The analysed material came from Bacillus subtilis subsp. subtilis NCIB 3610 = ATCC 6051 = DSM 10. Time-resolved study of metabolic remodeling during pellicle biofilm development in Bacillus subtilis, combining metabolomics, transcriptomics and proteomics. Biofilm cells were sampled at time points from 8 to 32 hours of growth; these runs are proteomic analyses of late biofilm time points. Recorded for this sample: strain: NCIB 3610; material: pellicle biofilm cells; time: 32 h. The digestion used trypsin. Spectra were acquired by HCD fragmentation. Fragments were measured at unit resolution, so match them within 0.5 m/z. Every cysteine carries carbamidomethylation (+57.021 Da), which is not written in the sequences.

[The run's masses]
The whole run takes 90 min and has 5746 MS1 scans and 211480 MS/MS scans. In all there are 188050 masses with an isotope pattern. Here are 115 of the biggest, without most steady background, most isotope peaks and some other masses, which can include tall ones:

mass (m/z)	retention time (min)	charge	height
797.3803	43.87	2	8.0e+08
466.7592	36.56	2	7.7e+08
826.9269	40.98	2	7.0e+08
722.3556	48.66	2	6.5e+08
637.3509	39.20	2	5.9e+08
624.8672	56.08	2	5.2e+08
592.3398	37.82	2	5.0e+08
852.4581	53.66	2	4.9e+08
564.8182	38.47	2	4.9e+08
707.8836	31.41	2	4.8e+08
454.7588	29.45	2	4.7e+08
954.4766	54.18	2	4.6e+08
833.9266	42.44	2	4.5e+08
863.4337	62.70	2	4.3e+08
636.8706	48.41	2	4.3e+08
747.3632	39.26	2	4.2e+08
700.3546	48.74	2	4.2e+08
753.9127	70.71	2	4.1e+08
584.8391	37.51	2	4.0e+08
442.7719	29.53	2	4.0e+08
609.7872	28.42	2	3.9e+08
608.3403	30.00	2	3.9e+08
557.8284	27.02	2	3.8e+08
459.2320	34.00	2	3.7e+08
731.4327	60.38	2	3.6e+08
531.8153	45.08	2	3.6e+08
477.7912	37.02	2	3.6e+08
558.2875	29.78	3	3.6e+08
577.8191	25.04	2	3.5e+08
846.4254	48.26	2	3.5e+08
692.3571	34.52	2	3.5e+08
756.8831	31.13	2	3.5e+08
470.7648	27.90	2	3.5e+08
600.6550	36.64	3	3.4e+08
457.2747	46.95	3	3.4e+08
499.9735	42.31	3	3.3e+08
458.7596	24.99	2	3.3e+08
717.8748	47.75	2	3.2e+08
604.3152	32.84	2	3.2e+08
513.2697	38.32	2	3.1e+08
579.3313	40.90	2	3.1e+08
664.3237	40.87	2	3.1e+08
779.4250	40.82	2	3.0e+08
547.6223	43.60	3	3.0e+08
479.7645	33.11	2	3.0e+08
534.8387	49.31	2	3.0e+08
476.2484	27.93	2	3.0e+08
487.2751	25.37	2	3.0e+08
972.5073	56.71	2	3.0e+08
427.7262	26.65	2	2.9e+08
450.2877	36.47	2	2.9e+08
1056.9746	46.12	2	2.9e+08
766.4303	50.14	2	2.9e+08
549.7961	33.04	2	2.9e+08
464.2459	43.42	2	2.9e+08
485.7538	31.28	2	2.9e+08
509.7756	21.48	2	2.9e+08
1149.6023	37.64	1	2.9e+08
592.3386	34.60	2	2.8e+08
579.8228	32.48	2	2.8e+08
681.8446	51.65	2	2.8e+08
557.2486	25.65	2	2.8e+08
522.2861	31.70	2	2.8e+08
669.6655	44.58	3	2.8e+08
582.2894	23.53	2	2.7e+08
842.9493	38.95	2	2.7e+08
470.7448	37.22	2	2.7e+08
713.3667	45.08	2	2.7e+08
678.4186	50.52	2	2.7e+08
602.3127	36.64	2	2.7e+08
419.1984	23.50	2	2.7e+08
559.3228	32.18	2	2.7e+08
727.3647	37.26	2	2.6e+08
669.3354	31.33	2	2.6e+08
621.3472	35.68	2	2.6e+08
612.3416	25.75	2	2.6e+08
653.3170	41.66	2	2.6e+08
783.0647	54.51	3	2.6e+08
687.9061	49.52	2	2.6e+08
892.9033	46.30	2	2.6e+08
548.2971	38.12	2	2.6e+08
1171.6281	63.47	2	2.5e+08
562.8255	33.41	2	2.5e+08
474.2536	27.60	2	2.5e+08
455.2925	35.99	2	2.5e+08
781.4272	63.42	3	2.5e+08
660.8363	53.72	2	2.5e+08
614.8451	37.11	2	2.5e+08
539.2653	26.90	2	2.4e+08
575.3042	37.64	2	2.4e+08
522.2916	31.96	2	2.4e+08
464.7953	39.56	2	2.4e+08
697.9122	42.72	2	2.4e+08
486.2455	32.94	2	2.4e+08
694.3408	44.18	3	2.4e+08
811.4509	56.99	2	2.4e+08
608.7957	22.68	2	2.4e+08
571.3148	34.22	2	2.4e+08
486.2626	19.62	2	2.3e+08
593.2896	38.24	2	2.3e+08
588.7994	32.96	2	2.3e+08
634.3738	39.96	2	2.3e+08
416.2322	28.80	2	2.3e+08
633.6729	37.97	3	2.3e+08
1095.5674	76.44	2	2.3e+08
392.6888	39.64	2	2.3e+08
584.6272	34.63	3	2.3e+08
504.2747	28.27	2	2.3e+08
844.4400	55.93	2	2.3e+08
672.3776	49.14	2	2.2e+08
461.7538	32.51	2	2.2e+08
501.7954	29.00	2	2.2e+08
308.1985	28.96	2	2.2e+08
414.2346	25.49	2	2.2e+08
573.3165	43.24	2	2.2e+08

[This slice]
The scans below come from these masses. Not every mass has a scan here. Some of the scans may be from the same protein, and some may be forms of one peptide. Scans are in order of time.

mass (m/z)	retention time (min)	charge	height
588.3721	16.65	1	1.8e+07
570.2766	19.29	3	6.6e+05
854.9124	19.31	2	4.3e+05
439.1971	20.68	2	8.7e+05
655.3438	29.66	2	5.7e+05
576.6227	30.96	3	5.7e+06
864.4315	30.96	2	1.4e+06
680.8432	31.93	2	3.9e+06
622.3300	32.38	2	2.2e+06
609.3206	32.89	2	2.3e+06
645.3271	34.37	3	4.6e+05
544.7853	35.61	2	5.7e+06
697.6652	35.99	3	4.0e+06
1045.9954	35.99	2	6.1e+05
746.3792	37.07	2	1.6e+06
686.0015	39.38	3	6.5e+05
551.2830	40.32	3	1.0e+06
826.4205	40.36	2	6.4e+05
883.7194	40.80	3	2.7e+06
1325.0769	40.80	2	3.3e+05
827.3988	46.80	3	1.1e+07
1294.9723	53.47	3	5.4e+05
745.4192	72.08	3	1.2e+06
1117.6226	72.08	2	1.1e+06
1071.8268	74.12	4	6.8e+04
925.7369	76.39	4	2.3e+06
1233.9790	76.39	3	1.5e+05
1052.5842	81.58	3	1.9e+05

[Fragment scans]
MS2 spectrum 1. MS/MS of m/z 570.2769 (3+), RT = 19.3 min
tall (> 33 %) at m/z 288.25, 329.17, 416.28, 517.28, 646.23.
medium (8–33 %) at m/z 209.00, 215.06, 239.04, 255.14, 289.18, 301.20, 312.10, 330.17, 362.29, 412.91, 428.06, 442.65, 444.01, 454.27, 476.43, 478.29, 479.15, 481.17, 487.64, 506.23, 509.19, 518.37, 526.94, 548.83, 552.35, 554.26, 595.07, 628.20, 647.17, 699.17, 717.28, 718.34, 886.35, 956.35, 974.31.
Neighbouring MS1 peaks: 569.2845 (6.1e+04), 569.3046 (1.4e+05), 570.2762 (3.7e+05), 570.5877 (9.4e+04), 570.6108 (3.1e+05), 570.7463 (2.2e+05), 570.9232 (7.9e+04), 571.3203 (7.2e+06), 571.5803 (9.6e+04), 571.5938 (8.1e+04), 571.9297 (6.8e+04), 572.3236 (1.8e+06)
Possible identities:
  TITHTYSSTAETSPGR (0.90)
From: Uncharacterized acyl--CoA ligase YhfT (yhfT, O07619)
Explained peaks:
| m/z | ion |
|---|---|
| 215.06 | b2 |
| 288.25 | a3 |
| 312.10 | y3-NH3 |
| 329.17 | y3 |
| 416.28 | y4 |
| 487.64 | b9-H2O++ or y10-H2O++ |
| 517.28 | y5 |
| 518.37 | y5 isotope |
| 554.26 | b5 |
| 646.23 | y6 |
| 717.28 | y7 or b6 |

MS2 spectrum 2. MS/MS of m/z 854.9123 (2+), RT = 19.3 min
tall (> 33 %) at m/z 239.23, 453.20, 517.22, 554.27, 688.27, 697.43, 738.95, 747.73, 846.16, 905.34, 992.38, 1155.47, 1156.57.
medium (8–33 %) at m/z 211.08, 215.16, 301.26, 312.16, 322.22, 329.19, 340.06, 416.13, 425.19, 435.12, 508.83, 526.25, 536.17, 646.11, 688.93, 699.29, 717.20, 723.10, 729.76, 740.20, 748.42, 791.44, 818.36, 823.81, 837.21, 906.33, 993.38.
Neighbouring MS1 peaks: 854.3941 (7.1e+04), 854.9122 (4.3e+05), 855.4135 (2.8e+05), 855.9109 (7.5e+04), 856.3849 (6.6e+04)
Same neutral mass as scan 1, at another charge and at about the same time. Recurring here: that scan's b2, b5, y3, y4 and y5.
Possible identities:
  TITHTYSSTAETSPGR (0.99)
From: Uncharacterized acyl--CoA ligase YhfT (yhfT, O07619)
Explained peaks:
| m/z | ion |
|---|---|
| 215.16 | b2 |
| 312.16 | y3-NH3 |
| 329.19 | y3 |
| 416.13 | y4 |
| 425.19 | a4 |
| 435.12 | b4-H2O |
| 453.20 | b4 |
| 517.22 | y5 |
| 526.25 | a5 |
| 536.17 | b5-H2O |
| 554.27 | b5 |
| 697.43 | y13++ |
| 699.29 | b6-H2O or y7-H2O |
| 717.20 | y7 or b6 |
| 747.73 | y14++ |
| 818.36 | y8 |
| 846.16 | precursor-H2O++ |
| 905.34 | y9 |
| 906.33 | y9 isotope |
| 992.38 | y10 |
| 993.38 | y10 isotope |
| 1155.47 | y11 |
| 1156.57 | y11 isotope |

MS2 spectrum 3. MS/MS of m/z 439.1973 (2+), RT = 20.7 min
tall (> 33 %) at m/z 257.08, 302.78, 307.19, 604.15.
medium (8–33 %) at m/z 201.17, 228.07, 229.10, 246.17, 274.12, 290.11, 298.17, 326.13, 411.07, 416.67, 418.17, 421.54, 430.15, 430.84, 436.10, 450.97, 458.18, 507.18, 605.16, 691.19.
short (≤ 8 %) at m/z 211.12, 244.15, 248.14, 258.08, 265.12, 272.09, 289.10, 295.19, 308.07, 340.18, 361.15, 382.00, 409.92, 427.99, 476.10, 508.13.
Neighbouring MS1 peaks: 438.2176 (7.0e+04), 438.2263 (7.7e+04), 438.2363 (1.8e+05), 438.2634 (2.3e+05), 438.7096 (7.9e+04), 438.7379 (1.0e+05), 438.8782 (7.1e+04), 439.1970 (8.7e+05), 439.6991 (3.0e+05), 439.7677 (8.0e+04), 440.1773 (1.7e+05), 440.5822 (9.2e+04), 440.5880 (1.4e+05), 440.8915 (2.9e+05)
Possible identities:
  WSPAECK (0.99)
From: Uncharacterized acyl--CoA ligase YhfT (yhfT, O07619)
Explained peaks:
| m/z | ion |
|---|---|
| 246.17 | a2 |
| 274.12 | b2 |
| 289.10 | y2-H2O |
| 290.11 | y2-NH3 |
| 302.78 | y5++ |
| 307.19 | y2 |
| 418.17 | y3-H2O |
| 430.15 | precursor-H2O++ |
| 436.10 | y3 |
| 507.18 | y4 |
| 508.13 | y4 isotope |
| 604.15 | y5 |
| 605.16 | y5 isotope |
| 691.19 | y6 |

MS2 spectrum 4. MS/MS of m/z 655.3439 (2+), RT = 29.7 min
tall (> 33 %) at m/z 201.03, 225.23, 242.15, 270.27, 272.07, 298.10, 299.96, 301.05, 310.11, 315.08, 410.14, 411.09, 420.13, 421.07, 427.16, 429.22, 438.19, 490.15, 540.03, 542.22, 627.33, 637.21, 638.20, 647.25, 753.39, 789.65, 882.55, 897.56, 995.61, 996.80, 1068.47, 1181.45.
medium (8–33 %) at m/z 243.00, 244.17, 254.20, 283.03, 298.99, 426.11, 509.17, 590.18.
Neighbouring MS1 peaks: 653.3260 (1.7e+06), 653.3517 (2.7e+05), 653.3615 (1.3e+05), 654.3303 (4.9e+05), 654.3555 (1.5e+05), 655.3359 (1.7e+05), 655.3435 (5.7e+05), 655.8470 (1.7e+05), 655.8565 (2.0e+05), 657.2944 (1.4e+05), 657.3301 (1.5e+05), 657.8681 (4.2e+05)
Possible identities:
  KWLEESVQYK (0.99)
From: Uncharacterized acyl--CoA ligase YhfT (yhfT, O07619)
Explained peaks:
| m/z | ion |
|---|---|
| 298.10 | b2-NH3 |
| 310.11 | y2 |
| 315.08 | b2 |
| 410.14 | b3-H2O |
| 420.13 | y3-H2O |
| 438.19 | y3 |
| 753.39 | y6 |
| 882.55 | y7 |
| 995.61 | y8 |
| 996.80 | y8 isotope |
| 1181.45 | y9 |

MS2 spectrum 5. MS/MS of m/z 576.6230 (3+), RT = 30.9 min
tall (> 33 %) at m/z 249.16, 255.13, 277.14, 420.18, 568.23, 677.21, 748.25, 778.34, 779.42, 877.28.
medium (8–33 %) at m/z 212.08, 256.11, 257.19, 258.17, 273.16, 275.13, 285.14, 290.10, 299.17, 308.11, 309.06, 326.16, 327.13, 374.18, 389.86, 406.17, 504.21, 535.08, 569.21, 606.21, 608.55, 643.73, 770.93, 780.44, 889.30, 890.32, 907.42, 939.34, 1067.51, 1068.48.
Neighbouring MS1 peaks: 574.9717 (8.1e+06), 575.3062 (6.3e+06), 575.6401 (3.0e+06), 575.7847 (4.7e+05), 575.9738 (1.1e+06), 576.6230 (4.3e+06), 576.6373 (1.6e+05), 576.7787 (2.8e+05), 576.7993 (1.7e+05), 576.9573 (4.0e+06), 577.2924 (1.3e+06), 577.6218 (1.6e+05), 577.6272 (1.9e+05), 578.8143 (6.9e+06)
Possible identities:
  AVNGTAFCEPIGHVQK (0.99)
From: Formate-dependent phosphoribosylglycinamide formyltransferase (purT, P39771)
Explained peaks:
| m/z | ion |
|---|---|
| 275.13 | y2 |
| 285.14 | b3 |
| 374.18 | y3 |
| 389.86 | y7++ |
| 568.23 | y5 |
| 569.21 | y5 isotope |
| 643.73 | y11++ |
| 778.34 | y7 |
| 907.42 | y8 |
| 1067.51 | y9 |

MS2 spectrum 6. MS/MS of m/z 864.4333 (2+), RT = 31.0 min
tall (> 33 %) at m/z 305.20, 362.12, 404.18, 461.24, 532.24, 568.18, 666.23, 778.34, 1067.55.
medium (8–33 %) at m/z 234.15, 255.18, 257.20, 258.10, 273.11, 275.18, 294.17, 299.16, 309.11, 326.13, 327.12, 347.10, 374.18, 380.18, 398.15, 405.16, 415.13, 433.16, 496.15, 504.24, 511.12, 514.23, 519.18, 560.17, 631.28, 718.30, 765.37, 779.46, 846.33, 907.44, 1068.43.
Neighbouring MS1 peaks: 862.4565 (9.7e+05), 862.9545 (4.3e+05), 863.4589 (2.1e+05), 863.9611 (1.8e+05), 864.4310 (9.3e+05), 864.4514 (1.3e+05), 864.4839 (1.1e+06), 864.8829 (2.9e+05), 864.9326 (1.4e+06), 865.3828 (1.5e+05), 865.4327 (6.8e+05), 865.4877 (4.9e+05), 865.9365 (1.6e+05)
The same neutral mass as scan 5, at another charge and at about the same time. Recurring here: that scan's y2, y3, y5, y7, y8 and y9.
Possible identities:
  AVNGTAFCEPIGHVQK (0.99)
From: Formate-dependent phosphoribosylglycinamide formyltransferase (purT, P39771)
Explained peaks:
| m/z | ion |
|---|---|
| 257.20 | a3 or y2-H2O |
| 258.10 | y2-NH3 |
| 275.18 | y2 |
| 374.18 | y3 |
| 415.13 | a5 |
| 496.15 | b6-H2O |
| 511.12 | y4 |
| 514.23 | b6 |
| 568.18 | y5 |
| 778.34 | y7 |
| 907.44 | y8 |
| 1067.55 | y9 |
| 1068.43 | y9 isotope |

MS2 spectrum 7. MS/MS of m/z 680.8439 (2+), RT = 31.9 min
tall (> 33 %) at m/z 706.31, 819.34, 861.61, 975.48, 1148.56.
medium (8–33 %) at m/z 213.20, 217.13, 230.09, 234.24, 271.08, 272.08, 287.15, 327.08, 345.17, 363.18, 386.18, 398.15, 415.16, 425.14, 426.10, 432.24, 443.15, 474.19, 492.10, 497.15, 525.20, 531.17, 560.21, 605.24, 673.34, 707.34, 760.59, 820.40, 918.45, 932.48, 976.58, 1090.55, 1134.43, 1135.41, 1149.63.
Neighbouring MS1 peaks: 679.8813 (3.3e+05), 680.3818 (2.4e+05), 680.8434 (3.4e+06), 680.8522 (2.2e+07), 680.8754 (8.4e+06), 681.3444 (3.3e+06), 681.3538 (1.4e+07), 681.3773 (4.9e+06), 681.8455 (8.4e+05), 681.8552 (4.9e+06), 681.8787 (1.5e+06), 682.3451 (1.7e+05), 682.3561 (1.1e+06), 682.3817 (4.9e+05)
Possible identities:
  IISSGADWPAESK (0.90)
From: Uncharacterized acyl--CoA ligase YhfT (yhfT, O07619)
Explained peaks:
| m/z | ion |
|---|---|
| 217.13 | y2-NH3 |
| 234.24 | y2 |
| 345.17 | y3-H2O |
| 363.18 | y3 |
| 531.17 | y5 |
| 1134.43 | y11 |
| 1135.41 | y11 isotope |

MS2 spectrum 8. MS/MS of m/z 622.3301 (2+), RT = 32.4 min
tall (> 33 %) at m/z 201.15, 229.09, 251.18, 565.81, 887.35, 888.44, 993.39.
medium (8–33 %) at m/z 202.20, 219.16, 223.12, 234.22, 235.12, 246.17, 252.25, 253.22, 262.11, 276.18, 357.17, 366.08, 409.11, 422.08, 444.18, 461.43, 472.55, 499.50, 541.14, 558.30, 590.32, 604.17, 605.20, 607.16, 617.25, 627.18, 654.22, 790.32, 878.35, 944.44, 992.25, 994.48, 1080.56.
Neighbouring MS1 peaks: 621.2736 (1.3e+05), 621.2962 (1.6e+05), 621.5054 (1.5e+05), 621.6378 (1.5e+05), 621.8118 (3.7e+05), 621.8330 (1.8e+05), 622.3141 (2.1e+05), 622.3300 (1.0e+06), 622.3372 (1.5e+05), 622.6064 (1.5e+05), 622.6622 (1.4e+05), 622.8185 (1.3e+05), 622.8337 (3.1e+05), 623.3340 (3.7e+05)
Possible identities:
  DLQPTVENLSK (0.99)
From: Uncharacterized protein YkyB (ykyB, P42430)
Explained peaks:
| m/z | ion |
|---|---|
| 201.15 | a2 |
| 229.09 | b2 |
| 234.22 | y2 |
| 357.17 | b3 |
| 444.18 | y4-NH3 or y8++ |
| 461.43 | y4 |
| 590.32 | y5 |
| 654.22 | b6 |
| 790.32 | y7 |
| 887.35 | y8 |
| 888.44 | y8 isotope |
| 993.39 | b9-NH3 |
| 994.48 | b9-NH3 isotope |
| 1080.56 | b10-NH3 |

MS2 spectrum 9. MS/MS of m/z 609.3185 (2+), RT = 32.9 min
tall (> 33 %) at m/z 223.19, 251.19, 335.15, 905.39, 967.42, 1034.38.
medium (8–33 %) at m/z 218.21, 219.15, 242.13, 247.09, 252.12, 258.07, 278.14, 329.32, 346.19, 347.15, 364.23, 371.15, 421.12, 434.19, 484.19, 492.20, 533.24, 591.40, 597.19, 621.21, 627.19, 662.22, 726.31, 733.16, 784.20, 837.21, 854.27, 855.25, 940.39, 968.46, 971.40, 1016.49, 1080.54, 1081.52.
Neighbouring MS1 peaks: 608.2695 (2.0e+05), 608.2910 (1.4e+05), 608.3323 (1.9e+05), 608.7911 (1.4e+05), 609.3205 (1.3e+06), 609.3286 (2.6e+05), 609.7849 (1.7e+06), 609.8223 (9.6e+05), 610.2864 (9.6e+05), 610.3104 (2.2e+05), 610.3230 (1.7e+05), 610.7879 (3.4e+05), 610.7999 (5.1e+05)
Possible identities:
  HLLQEYVGMK (0.90)
From: Uncharacterized protein YkyB (ykyB, P42430)
Explained peaks:
| m/z | ion |
|---|---|
| 223.19 | a2 |
| 251.19 | b2 |
| 278.14 | y2 |
| 335.15 | y3 |
| 346.19 | b3-H2O |
| 364.23 | b3 |
| 434.19 | y4 |
| 484.19 | y8++ |
| 492.20 | b4 |
| 597.19 | y5 |
| 621.21 | b5 |
| 726.31 | y6 |
| 854.27 | y7 |
| 940.39 | b8 |
| 967.42 | y8 |
| 968.46 | y8 isotope |
| 1080.54 | y9 |
| 1081.52 | y9 isotope |

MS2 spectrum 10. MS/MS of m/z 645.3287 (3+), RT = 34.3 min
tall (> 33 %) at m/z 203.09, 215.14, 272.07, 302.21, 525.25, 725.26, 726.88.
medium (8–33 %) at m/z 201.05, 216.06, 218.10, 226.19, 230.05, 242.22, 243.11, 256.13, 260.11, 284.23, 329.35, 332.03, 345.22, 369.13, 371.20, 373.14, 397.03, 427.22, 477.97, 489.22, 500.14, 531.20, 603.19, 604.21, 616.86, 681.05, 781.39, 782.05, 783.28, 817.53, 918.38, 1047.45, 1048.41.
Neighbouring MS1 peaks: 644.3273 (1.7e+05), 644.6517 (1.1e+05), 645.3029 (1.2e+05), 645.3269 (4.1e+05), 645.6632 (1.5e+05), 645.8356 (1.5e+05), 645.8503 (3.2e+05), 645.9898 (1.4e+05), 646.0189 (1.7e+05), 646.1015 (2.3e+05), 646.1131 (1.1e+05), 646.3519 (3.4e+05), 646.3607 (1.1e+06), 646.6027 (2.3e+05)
Possible identities:
  MAVALSAADSVETARENAK (0.99)
From: Formate-dependent phosphoribosylglycinamide formyltransferase (purT, P39771)
Explained peaks:
| m/z | ion |
|---|---|
| 203.09 | b2 |
| 218.10 | y2 |
| 284.23 | b3-H2O |
| 302.21 | b3 |
| 332.03 | y3 |
| 369.13 | y10+++ |
| 373.14 | b4 |
| 725.26 | y14++ |
| 781.39 | y15++ |
| 918.38 | y8 |

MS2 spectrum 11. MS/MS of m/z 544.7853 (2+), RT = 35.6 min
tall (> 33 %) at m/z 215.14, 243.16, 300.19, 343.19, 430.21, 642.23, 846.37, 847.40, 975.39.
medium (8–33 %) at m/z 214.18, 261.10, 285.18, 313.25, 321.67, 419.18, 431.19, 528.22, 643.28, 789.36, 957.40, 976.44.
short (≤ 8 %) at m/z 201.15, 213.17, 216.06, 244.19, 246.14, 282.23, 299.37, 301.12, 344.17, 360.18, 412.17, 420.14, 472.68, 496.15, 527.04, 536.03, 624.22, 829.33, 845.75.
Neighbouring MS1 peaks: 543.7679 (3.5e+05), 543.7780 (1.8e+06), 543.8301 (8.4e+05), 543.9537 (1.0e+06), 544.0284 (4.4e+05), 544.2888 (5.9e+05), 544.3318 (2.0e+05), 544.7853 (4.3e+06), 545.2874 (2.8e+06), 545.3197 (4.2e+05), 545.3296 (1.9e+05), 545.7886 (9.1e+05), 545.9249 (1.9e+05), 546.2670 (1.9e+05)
Possible identities:
  IEGFPDSPVK (0.99)
From: Uncharacterized acyl--CoA ligase YhfT (yhfT, O07619)
Explained peaks:
| m/z | ion |
|---|---|
| 215.14 | a2 |
| 243.16 | b2 |
| 246.14 | y2 |
| 282.23 | b3-H2O |
| 300.19 | b3 |
| 321.67 | y6++ |
| 343.19 | y3 |
| 412.17 | y4-H2O |
| 419.18 | a4 |
| 430.21 | y4 |
| 431.19 | y4 isotope |
| 528.22 | y5-NH3 |
| 624.22 | y6-H2O |
| 642.23 | y6 |
| 643.28 | y6 isotope |
| 789.36 | y7 |
| 829.33 | y8-NH3 |
| 846.37 | y8 |
| 847.40 | y8 isotope |
| 957.40 | y9-H2O |
| 975.39 | y9 |
| 976.44 | y9 isotope |

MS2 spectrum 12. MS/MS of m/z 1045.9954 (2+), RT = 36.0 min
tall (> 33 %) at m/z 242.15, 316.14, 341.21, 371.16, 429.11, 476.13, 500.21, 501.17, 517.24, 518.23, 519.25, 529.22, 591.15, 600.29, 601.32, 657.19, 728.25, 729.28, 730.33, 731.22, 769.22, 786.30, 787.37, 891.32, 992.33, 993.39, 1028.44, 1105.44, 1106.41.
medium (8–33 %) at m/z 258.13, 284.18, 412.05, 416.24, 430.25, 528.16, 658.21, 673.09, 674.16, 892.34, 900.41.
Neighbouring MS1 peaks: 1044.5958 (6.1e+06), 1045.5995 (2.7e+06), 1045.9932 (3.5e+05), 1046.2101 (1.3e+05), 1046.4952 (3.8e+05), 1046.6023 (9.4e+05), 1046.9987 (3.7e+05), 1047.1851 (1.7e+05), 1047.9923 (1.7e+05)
Possible identities:
  VAIQTESEQITYHDWDR (0.99)
From: Uncharacterized acyl--CoA ligase YhfT (yhfT, O07619)
Explained peaks:
| m/z | ion |
|---|---|
| 284.18 | b3 |
| 412.05 | b4 |
| 476.13 | y3 |
| 591.15 | y4 |
| 728.25 | y5 |
| 891.32 | y6 |
| 892.34 | y6 isotope |
| 992.33 | y7 |
| 1105.44 | y8 |

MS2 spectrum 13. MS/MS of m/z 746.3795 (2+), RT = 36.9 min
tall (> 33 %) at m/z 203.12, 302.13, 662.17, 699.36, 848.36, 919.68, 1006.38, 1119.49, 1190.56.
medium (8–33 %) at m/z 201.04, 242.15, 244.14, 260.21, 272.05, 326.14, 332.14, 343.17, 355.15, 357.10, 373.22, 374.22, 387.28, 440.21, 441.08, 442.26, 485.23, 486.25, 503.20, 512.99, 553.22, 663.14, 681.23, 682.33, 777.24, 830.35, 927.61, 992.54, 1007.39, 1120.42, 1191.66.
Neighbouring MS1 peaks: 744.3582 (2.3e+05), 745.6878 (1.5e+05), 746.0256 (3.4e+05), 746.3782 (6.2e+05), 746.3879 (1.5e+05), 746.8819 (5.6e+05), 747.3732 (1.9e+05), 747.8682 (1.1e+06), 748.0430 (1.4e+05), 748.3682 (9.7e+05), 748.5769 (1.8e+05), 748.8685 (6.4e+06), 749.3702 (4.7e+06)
Relative to scan 10, this peptide measures about 442.22 Da lighter. Shared peaks include that scan's b2, b3 and b4.
Possible identities:
  MAVALSAADSVETAR (0.99)
From: Formate-dependent phosphoribosylglycinamide formyltransferase (purT, P39771)
Explained peaks:
| m/z | ion |
|---|---|
| 203.12 | b2 |
| 302.13 | b3 |
| 355.15 | b4-H2O |
| 373.22 | b4 |
| 662.17 | y6 |
| 663.14 | y6 isotope |
| 777.24 | y7 |
| 830.35 | b9 |
| 848.36 | y8 |
| 919.68 | y9 |
| 1006.38 | y10 |
| 1007.39 | y10 isotope |
| 1119.49 | y11 |
| 1120.42 | y11 isotope |
| 1190.56 | y12 |
| 1191.66 | y12 isotope |

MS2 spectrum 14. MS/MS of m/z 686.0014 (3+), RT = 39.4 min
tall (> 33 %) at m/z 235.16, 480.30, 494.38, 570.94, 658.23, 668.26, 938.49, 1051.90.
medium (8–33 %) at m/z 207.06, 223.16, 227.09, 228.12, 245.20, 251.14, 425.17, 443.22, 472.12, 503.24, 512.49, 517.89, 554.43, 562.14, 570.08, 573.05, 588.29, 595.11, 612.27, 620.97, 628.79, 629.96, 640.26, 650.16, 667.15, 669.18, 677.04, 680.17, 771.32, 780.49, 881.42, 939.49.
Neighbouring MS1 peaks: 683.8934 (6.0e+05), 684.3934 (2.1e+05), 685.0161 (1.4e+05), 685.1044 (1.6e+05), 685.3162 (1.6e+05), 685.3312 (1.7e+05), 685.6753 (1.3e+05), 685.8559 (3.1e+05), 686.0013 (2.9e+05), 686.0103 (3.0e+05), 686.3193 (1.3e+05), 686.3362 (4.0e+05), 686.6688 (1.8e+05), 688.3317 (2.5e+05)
Possible identities:
  EDFEHLPHLGTLNQSYR (0.99)
From: Uncharacterized protein YkyB (ykyB, P42430)
Explained peaks:
| m/z | ion |
|---|---|
| 227.09 | b2-H2O |
| 245.20 | b2 |
| 425.17 | y3 |
| 494.38 | b8-H2O++ |
| 503.24 | b8++ or b4-H2O |
| 588.29 | b10++ |
| 595.11 | y10++ |
| 640.26 | b5-H2O |
| 658.23 | b5 |
| 667.15 | y5 |
| 680.17 | precursor-H2O+++ |
| 771.32 | b6 |
| 780.49 | y6 |
| 881.42 | y7 |
| 938.49 | y8 |
| 939.49 | y8 isotope |

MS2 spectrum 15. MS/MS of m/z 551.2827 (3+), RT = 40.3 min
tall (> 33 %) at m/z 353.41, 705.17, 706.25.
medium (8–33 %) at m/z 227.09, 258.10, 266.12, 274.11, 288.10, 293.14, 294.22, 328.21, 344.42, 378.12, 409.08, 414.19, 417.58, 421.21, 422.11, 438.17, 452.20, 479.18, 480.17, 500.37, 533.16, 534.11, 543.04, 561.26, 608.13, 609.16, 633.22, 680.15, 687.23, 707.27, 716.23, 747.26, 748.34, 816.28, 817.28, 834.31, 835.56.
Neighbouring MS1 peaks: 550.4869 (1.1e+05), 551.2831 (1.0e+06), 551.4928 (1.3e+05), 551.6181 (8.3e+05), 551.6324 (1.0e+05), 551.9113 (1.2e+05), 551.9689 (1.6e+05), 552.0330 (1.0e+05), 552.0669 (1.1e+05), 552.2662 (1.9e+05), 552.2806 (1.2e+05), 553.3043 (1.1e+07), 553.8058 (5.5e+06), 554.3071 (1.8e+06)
Possible identities:
  KWVFADSLPETSSGK (0.99)
From: Uncharacterized acyl--CoA ligase YhfT (yhfT, O07619)
Explained peaks:
| m/z | ion |
|---|---|
| 274.11 | y3-NH3 |
| 353.41 | y7++ |
| 378.12 | y4 |
| 414.19 | b3 |
| 417.58 | b7++ |
| 479.18 | y5 |
| 561.26 | b4 |
| 608.13 | y6 |
| 705.17 | y7 |
| 706.25 | y7 isotope |
| 747.26 | b6 |
| 816.28 | b7-H2O |
| 834.31 | b7 |

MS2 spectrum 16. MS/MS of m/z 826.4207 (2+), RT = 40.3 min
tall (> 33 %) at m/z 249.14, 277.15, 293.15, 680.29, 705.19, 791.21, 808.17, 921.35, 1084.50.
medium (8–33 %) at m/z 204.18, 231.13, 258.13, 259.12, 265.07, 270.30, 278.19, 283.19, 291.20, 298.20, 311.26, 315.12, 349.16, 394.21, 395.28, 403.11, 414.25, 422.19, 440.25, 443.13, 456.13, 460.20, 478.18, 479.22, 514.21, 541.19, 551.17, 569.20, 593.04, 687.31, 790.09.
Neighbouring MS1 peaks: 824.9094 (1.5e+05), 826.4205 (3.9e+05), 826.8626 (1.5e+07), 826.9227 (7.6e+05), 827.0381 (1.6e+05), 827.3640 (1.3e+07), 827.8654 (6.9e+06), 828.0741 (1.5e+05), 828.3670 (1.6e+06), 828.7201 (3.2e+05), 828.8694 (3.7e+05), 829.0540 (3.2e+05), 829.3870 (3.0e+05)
Possible identities:
  KWVFADSLPETSSGK (0.90)
From: Uncharacterized acyl--CoA ligase YhfT (yhfT, O07619)
Explained peaks:
| m/z | ion |
|---|---|
| 204.18 | y2 |
| 291.20 | y3 |
| 298.20 | b2-NH3 |
| 315.12 | b2 |
| 414.25 | b3 |
| 687.31 | y7-H2O |
| 705.19 | y7 |

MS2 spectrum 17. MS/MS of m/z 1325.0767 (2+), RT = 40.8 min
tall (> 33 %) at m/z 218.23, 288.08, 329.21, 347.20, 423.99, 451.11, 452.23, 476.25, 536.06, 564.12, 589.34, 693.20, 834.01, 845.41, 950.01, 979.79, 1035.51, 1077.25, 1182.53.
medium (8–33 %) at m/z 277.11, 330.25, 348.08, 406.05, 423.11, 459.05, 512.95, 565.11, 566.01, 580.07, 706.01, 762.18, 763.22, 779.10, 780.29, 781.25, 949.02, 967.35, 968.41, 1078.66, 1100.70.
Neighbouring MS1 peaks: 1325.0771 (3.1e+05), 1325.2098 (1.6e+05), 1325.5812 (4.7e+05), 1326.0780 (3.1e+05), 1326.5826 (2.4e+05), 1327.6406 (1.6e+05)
Possible identities:
  DGDYIESWQPHDMTEQQIEEAK (0.99)
From: Formate-dependent phosphoribosylglycinamide formyltransferase (purT, P39771)
Explained peaks:
| m/z | ion |
|---|---|
| 218.23 | y2 |
| 288.08 | b3 |
| 329.21 | y3-H2O |
| 347.20 | y3 |
| 423.11 | a4 |
| 451.11 | b4 |
| 476.25 | y4 |
| 564.12 | b5 |
| 589.34 | y5 |
| 693.20 | b6 |
| 762.18 | b7-H2O |
| 780.29 | b7 |
| 845.41 | y7 |

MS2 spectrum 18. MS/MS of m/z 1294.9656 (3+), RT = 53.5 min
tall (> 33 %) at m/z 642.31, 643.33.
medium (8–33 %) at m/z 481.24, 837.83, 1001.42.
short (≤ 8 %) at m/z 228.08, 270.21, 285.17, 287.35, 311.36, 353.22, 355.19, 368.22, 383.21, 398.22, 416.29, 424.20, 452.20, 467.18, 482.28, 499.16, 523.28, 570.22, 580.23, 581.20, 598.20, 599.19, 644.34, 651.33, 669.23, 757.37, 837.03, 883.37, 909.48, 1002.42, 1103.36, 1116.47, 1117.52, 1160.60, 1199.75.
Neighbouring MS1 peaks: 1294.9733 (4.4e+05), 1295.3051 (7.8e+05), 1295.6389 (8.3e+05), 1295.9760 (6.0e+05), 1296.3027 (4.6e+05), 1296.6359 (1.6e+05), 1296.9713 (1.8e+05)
Possible identities:
  LGVQTVAVDSYEHAPAMQVAHNSYVVDMLDPEQIR (0.90)
From: Formate-dependent phosphoribosylglycinamide formyltransferase (purT, P39771)
Explained peaks:
| m/z | ion |
|---|---|
| 416.29 | y3 |
| 481.24 | b5-H2O |
| 499.16 | b5 |
| 580.23 | b6-H2O |
| 598.20 | b6 |
| 642.31 | y5 |
| 643.33 | y5 isotope |
| 651.33 | b7-H2O |
| 669.23 | b7 |
| 757.37 | y6 |
| 883.37 | b9 |
| 1001.42 | y8 |
| 1002.42 | y8 isotope |

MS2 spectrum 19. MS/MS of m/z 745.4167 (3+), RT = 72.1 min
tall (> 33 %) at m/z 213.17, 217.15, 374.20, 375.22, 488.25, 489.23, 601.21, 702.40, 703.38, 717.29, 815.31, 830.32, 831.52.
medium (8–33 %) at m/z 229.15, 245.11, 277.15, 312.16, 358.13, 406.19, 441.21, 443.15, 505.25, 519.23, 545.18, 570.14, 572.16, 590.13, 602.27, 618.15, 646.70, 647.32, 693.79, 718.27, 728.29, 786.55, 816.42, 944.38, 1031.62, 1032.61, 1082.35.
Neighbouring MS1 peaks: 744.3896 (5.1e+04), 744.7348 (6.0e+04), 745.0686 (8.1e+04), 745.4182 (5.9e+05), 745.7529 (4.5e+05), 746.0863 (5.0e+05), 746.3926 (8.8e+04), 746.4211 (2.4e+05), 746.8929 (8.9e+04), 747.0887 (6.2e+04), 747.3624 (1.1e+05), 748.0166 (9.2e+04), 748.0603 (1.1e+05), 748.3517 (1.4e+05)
Possible identities:
  VIVEEFIPFESEITLLTVR (0.99)
From: Formate-dependent phosphoribosylglycinamide formyltransferase (purT, P39771)
Explained peaks:
| m/z | ion |
|---|---|
| 213.17 | b2 |
| 312.16 | b3 |
| 358.13 | y3-NH3 |
| 441.21 | b4 |
| 488.25 | y4 |
| 570.14 | b5 |
| 601.21 | y5 |
| 693.79 | y12-H2O++ |
| 702.40 | y6 |
| 717.29 | b6 |
| 718.27 | b6 isotope |
| 815.31 | y7 |
| 830.32 | b7 |
| 944.38 | y8 |
| 1031.62 | y9 |
| 1032.61 | y9 isotope |

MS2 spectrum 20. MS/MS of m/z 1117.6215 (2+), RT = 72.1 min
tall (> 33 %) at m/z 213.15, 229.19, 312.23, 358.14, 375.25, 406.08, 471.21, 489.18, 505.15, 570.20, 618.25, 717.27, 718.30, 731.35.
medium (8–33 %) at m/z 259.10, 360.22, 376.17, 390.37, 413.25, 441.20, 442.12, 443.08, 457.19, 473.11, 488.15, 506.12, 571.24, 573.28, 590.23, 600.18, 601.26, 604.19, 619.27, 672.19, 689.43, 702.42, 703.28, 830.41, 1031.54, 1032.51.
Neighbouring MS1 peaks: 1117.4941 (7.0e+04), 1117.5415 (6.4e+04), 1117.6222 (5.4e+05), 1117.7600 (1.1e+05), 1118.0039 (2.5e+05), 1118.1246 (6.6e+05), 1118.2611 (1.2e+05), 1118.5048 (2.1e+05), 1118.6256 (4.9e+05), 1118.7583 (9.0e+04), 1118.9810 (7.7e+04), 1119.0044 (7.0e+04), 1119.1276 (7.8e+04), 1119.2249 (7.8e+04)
Same neutral mass as scan 19, at another charge and at about the same time. Recurring here: scan 19's b4, b5, b6, b7, y4, y5, y6 and y9.
Possible identities:
  VIVEEFIPFESEITLLTVR (0.99)
From: Formate-dependent phosphoribosylglycinamide formyltransferase (purT, P39771)
Explained peaks:
| m/z | ion |
|---|---|
| 213.15 | b2 |
| 312.23 | b3 |
| 375.25 | y3 |
| 413.25 | a4 |
| 441.20 | b4 |
| 488.15 | y4 |
| 570.20 | b5 |
| 571.24 | b5 isotope |
| 601.26 | y5 |
| 702.42 | y6 |
| 717.27 | b6 |
| 830.41 | b7 |
| 1031.54 | y9 |

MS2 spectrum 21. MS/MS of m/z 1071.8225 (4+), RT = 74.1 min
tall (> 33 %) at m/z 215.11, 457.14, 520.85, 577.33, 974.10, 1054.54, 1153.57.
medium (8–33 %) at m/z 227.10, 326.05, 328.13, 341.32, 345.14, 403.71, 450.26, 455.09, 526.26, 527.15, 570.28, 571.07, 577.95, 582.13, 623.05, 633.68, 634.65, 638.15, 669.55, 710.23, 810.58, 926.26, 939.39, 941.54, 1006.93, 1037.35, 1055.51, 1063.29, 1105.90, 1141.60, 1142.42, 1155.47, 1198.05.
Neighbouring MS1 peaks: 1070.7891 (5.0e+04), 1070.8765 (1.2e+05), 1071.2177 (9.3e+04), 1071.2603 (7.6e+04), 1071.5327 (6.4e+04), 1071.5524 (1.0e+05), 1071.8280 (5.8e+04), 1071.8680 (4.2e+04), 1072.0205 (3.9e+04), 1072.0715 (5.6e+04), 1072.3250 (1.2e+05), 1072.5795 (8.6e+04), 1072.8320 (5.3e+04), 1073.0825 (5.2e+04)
Possible identities:
  TIIEKENPDLIVPEVEAIATDELLKLEEEGFHVIPNAR (0.90)
From: Formate-dependent phosphoribosylglycinamide formyltransferase (purT, P39771)
Explained peaks:
| m/z | ion |
|---|---|
| 215.11 | b2 |
| 328.13 | b3 |
| 403.71 | y7++ |
| 457.14 | y4 or b4 |
| 520.85 | b9++ |
| 570.28 | y5 |
| 577.33 | b10++ |
| 941.54 | y25+++ |
| 974.10 | y26+++ |
| 1006.93 | y27+++ |
| 1153.57 | b10 |
| 1198.05 | y21++ |

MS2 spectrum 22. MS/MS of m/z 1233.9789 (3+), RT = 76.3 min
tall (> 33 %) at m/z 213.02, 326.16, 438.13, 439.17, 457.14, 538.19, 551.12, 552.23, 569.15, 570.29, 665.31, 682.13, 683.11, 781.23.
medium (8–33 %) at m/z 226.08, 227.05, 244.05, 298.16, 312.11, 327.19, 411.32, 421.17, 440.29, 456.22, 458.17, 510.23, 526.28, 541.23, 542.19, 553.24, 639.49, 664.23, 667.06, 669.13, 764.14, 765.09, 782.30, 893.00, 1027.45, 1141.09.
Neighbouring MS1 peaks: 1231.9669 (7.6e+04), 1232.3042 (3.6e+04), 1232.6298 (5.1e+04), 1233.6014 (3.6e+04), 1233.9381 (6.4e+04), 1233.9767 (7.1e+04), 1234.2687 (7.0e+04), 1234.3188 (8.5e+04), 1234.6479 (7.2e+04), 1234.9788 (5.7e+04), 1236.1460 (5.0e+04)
Possible identities:
  ENPDLIVPEVEAIATDELLKLEEEGFHVIPNAR (0.90)
From: Formate-dependent phosphoribosylglycinamide formyltransferase (purT, P39771)
Explained peaks:
| m/z | ion |
|---|---|
| 226.08 | b2-H2O |
| 244.05 | b2 |
| 438.13 | b4-H2O |
| 439.17 | y4-H2O |
| 440.29 | y4-H2O isotope |
| 456.22 | b4 |
| 457.14 | y4 |
| 458.17 | y4 isotope |
| 541.23 | a5 |
| 551.12 | b5-H2O |
| 552.23 | y5-H2O or b5-NH3 |
| 569.15 | b5 |
| 664.23 | b6-H2O |
| 665.31 | y17+++ or b6-NH3 |
| 669.13 | y6 |
| 682.13 | b6 |
| 764.14 | b7-NH3 |
| 781.23 | b7 |
| 782.30 | b7 isotope |
| 1141.09 | y20++ |

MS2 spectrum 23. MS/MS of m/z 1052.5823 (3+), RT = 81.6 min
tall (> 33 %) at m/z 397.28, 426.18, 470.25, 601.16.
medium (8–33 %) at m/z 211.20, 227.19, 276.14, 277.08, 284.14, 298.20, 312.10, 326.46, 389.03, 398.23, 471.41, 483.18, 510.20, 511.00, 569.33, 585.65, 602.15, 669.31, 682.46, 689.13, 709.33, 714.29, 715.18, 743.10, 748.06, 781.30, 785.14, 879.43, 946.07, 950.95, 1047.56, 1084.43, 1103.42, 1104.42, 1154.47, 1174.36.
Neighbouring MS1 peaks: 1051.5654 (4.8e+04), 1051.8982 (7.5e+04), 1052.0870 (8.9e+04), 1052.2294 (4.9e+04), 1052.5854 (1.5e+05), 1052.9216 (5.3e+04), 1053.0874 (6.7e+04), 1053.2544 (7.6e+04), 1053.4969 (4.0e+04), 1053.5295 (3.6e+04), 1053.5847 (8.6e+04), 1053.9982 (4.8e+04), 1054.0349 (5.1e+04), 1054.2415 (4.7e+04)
Possible identities:
  VAILLPNSLAFLQLFAGAAAAGCTAIPIDTR (0.90)
From: Uncharacterized acyl--CoA ligase YhfT (yhfT, O07619)
Explained peaks:
| m/z | ion |
|---|---|
| 276.14 | y2 |
| 284.14 | b3 |
| 397.28 | b4 |
| 398.23 | b4 isotope |
| 510.20 | b5 |
| 601.16 | y5 |
| 602.15 | y5 isotope |
| 714.29 | y6 |
| 785.14 | y7 |
| 879.43 | y18-H2O++ |
| 1103.42 | y10 |
| 1104.42 | y10 isotope |
| 1174.36 | y11 |

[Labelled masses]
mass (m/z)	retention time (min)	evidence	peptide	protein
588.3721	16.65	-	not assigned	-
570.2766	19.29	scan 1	TITHTYSSTAETSPGR	yhfT
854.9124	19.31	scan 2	TITHTYSSTAETSPGR	yhfT
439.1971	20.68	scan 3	WSPAECK	yhfT
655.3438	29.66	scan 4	KWLEESVQYK	yhfT
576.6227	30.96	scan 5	AVNGTAFCEPIGHVQK	purT
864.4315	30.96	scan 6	AVNGTAFCEPIGHVQK	purT
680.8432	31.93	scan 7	IISSGADWPAESK	yhfT
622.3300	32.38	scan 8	DLQPTVENLSK	ykyB
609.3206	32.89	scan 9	HLLQEYVGMK	ykyB
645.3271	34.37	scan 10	MAVALSAADSVETARENAK	purT
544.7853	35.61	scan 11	IEGFPDSPVK	yhfT
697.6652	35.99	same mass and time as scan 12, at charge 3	VAIQTESEQITYHDWDR	yhfT
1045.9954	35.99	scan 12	VAIQTESEQITYHDWDR	yhfT
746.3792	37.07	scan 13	MAVALSAADSVETAR	purT
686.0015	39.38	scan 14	EDFEHLPHLGTLNQSYR	ykyB
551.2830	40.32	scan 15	KWVFADSLPETSSGK	yhfT
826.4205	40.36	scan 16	KWVFADSLPETSSGK	yhfT
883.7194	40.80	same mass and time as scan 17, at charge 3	DGDYIESWQPHDMTEQQIEEAK	purT
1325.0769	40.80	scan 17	DGDYIESWQPHDMTEQQIEEAK	purT
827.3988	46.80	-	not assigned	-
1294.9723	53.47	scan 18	LGVQTVAVDSYEHAPAMQVAHNSYVVDMLDPEQIR	purT
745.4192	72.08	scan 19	VIVEEFIPFESEITLLTVR	purT
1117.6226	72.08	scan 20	VIVEEFIPFESEITLLTVR	purT
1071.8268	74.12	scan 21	TIIEKENPDLIVPEVEAIATDELLKLEEEGFHVIPNAR	purT
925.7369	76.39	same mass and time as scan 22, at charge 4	ENPDLIVPEVEAIATDELLKLEEEGFHVIPNAR	purT
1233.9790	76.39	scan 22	ENPDLIVPEVEAIATDELLKLEEEGFHVIPNAR	purT
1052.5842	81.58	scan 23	VAILLPNSLAFLQLFAGAAAAGCTAIPIDTR	yhfT

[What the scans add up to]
- Scans 1, 2, 3, 4, 7, 11, 12, 15, 16 and 23: 8 peptides of Uncharacterized acyl--CoA ligase YhfT (yhfT, O07619). These scans cover residues 2-34, 53-90, 247-269, 448-462 and 470-479 of its 479 residues.
- Scans 5, 6, 10, 13, 17, 18, 19, 20, 21 and 22: 8 peptides of Formate-dependent phosphoribosylglycinamide formyltransferase (purT, P39771). These scans cover residues 26-98, 184-240 and 357-375 of its 384 residues.
- Scans 8, 9 and 14: 3 peptides of Uncharacterized protein YkyB (ykyB, P42430). These scans cover residues 9-19, 90-106 and 119-128 of its 154 residues.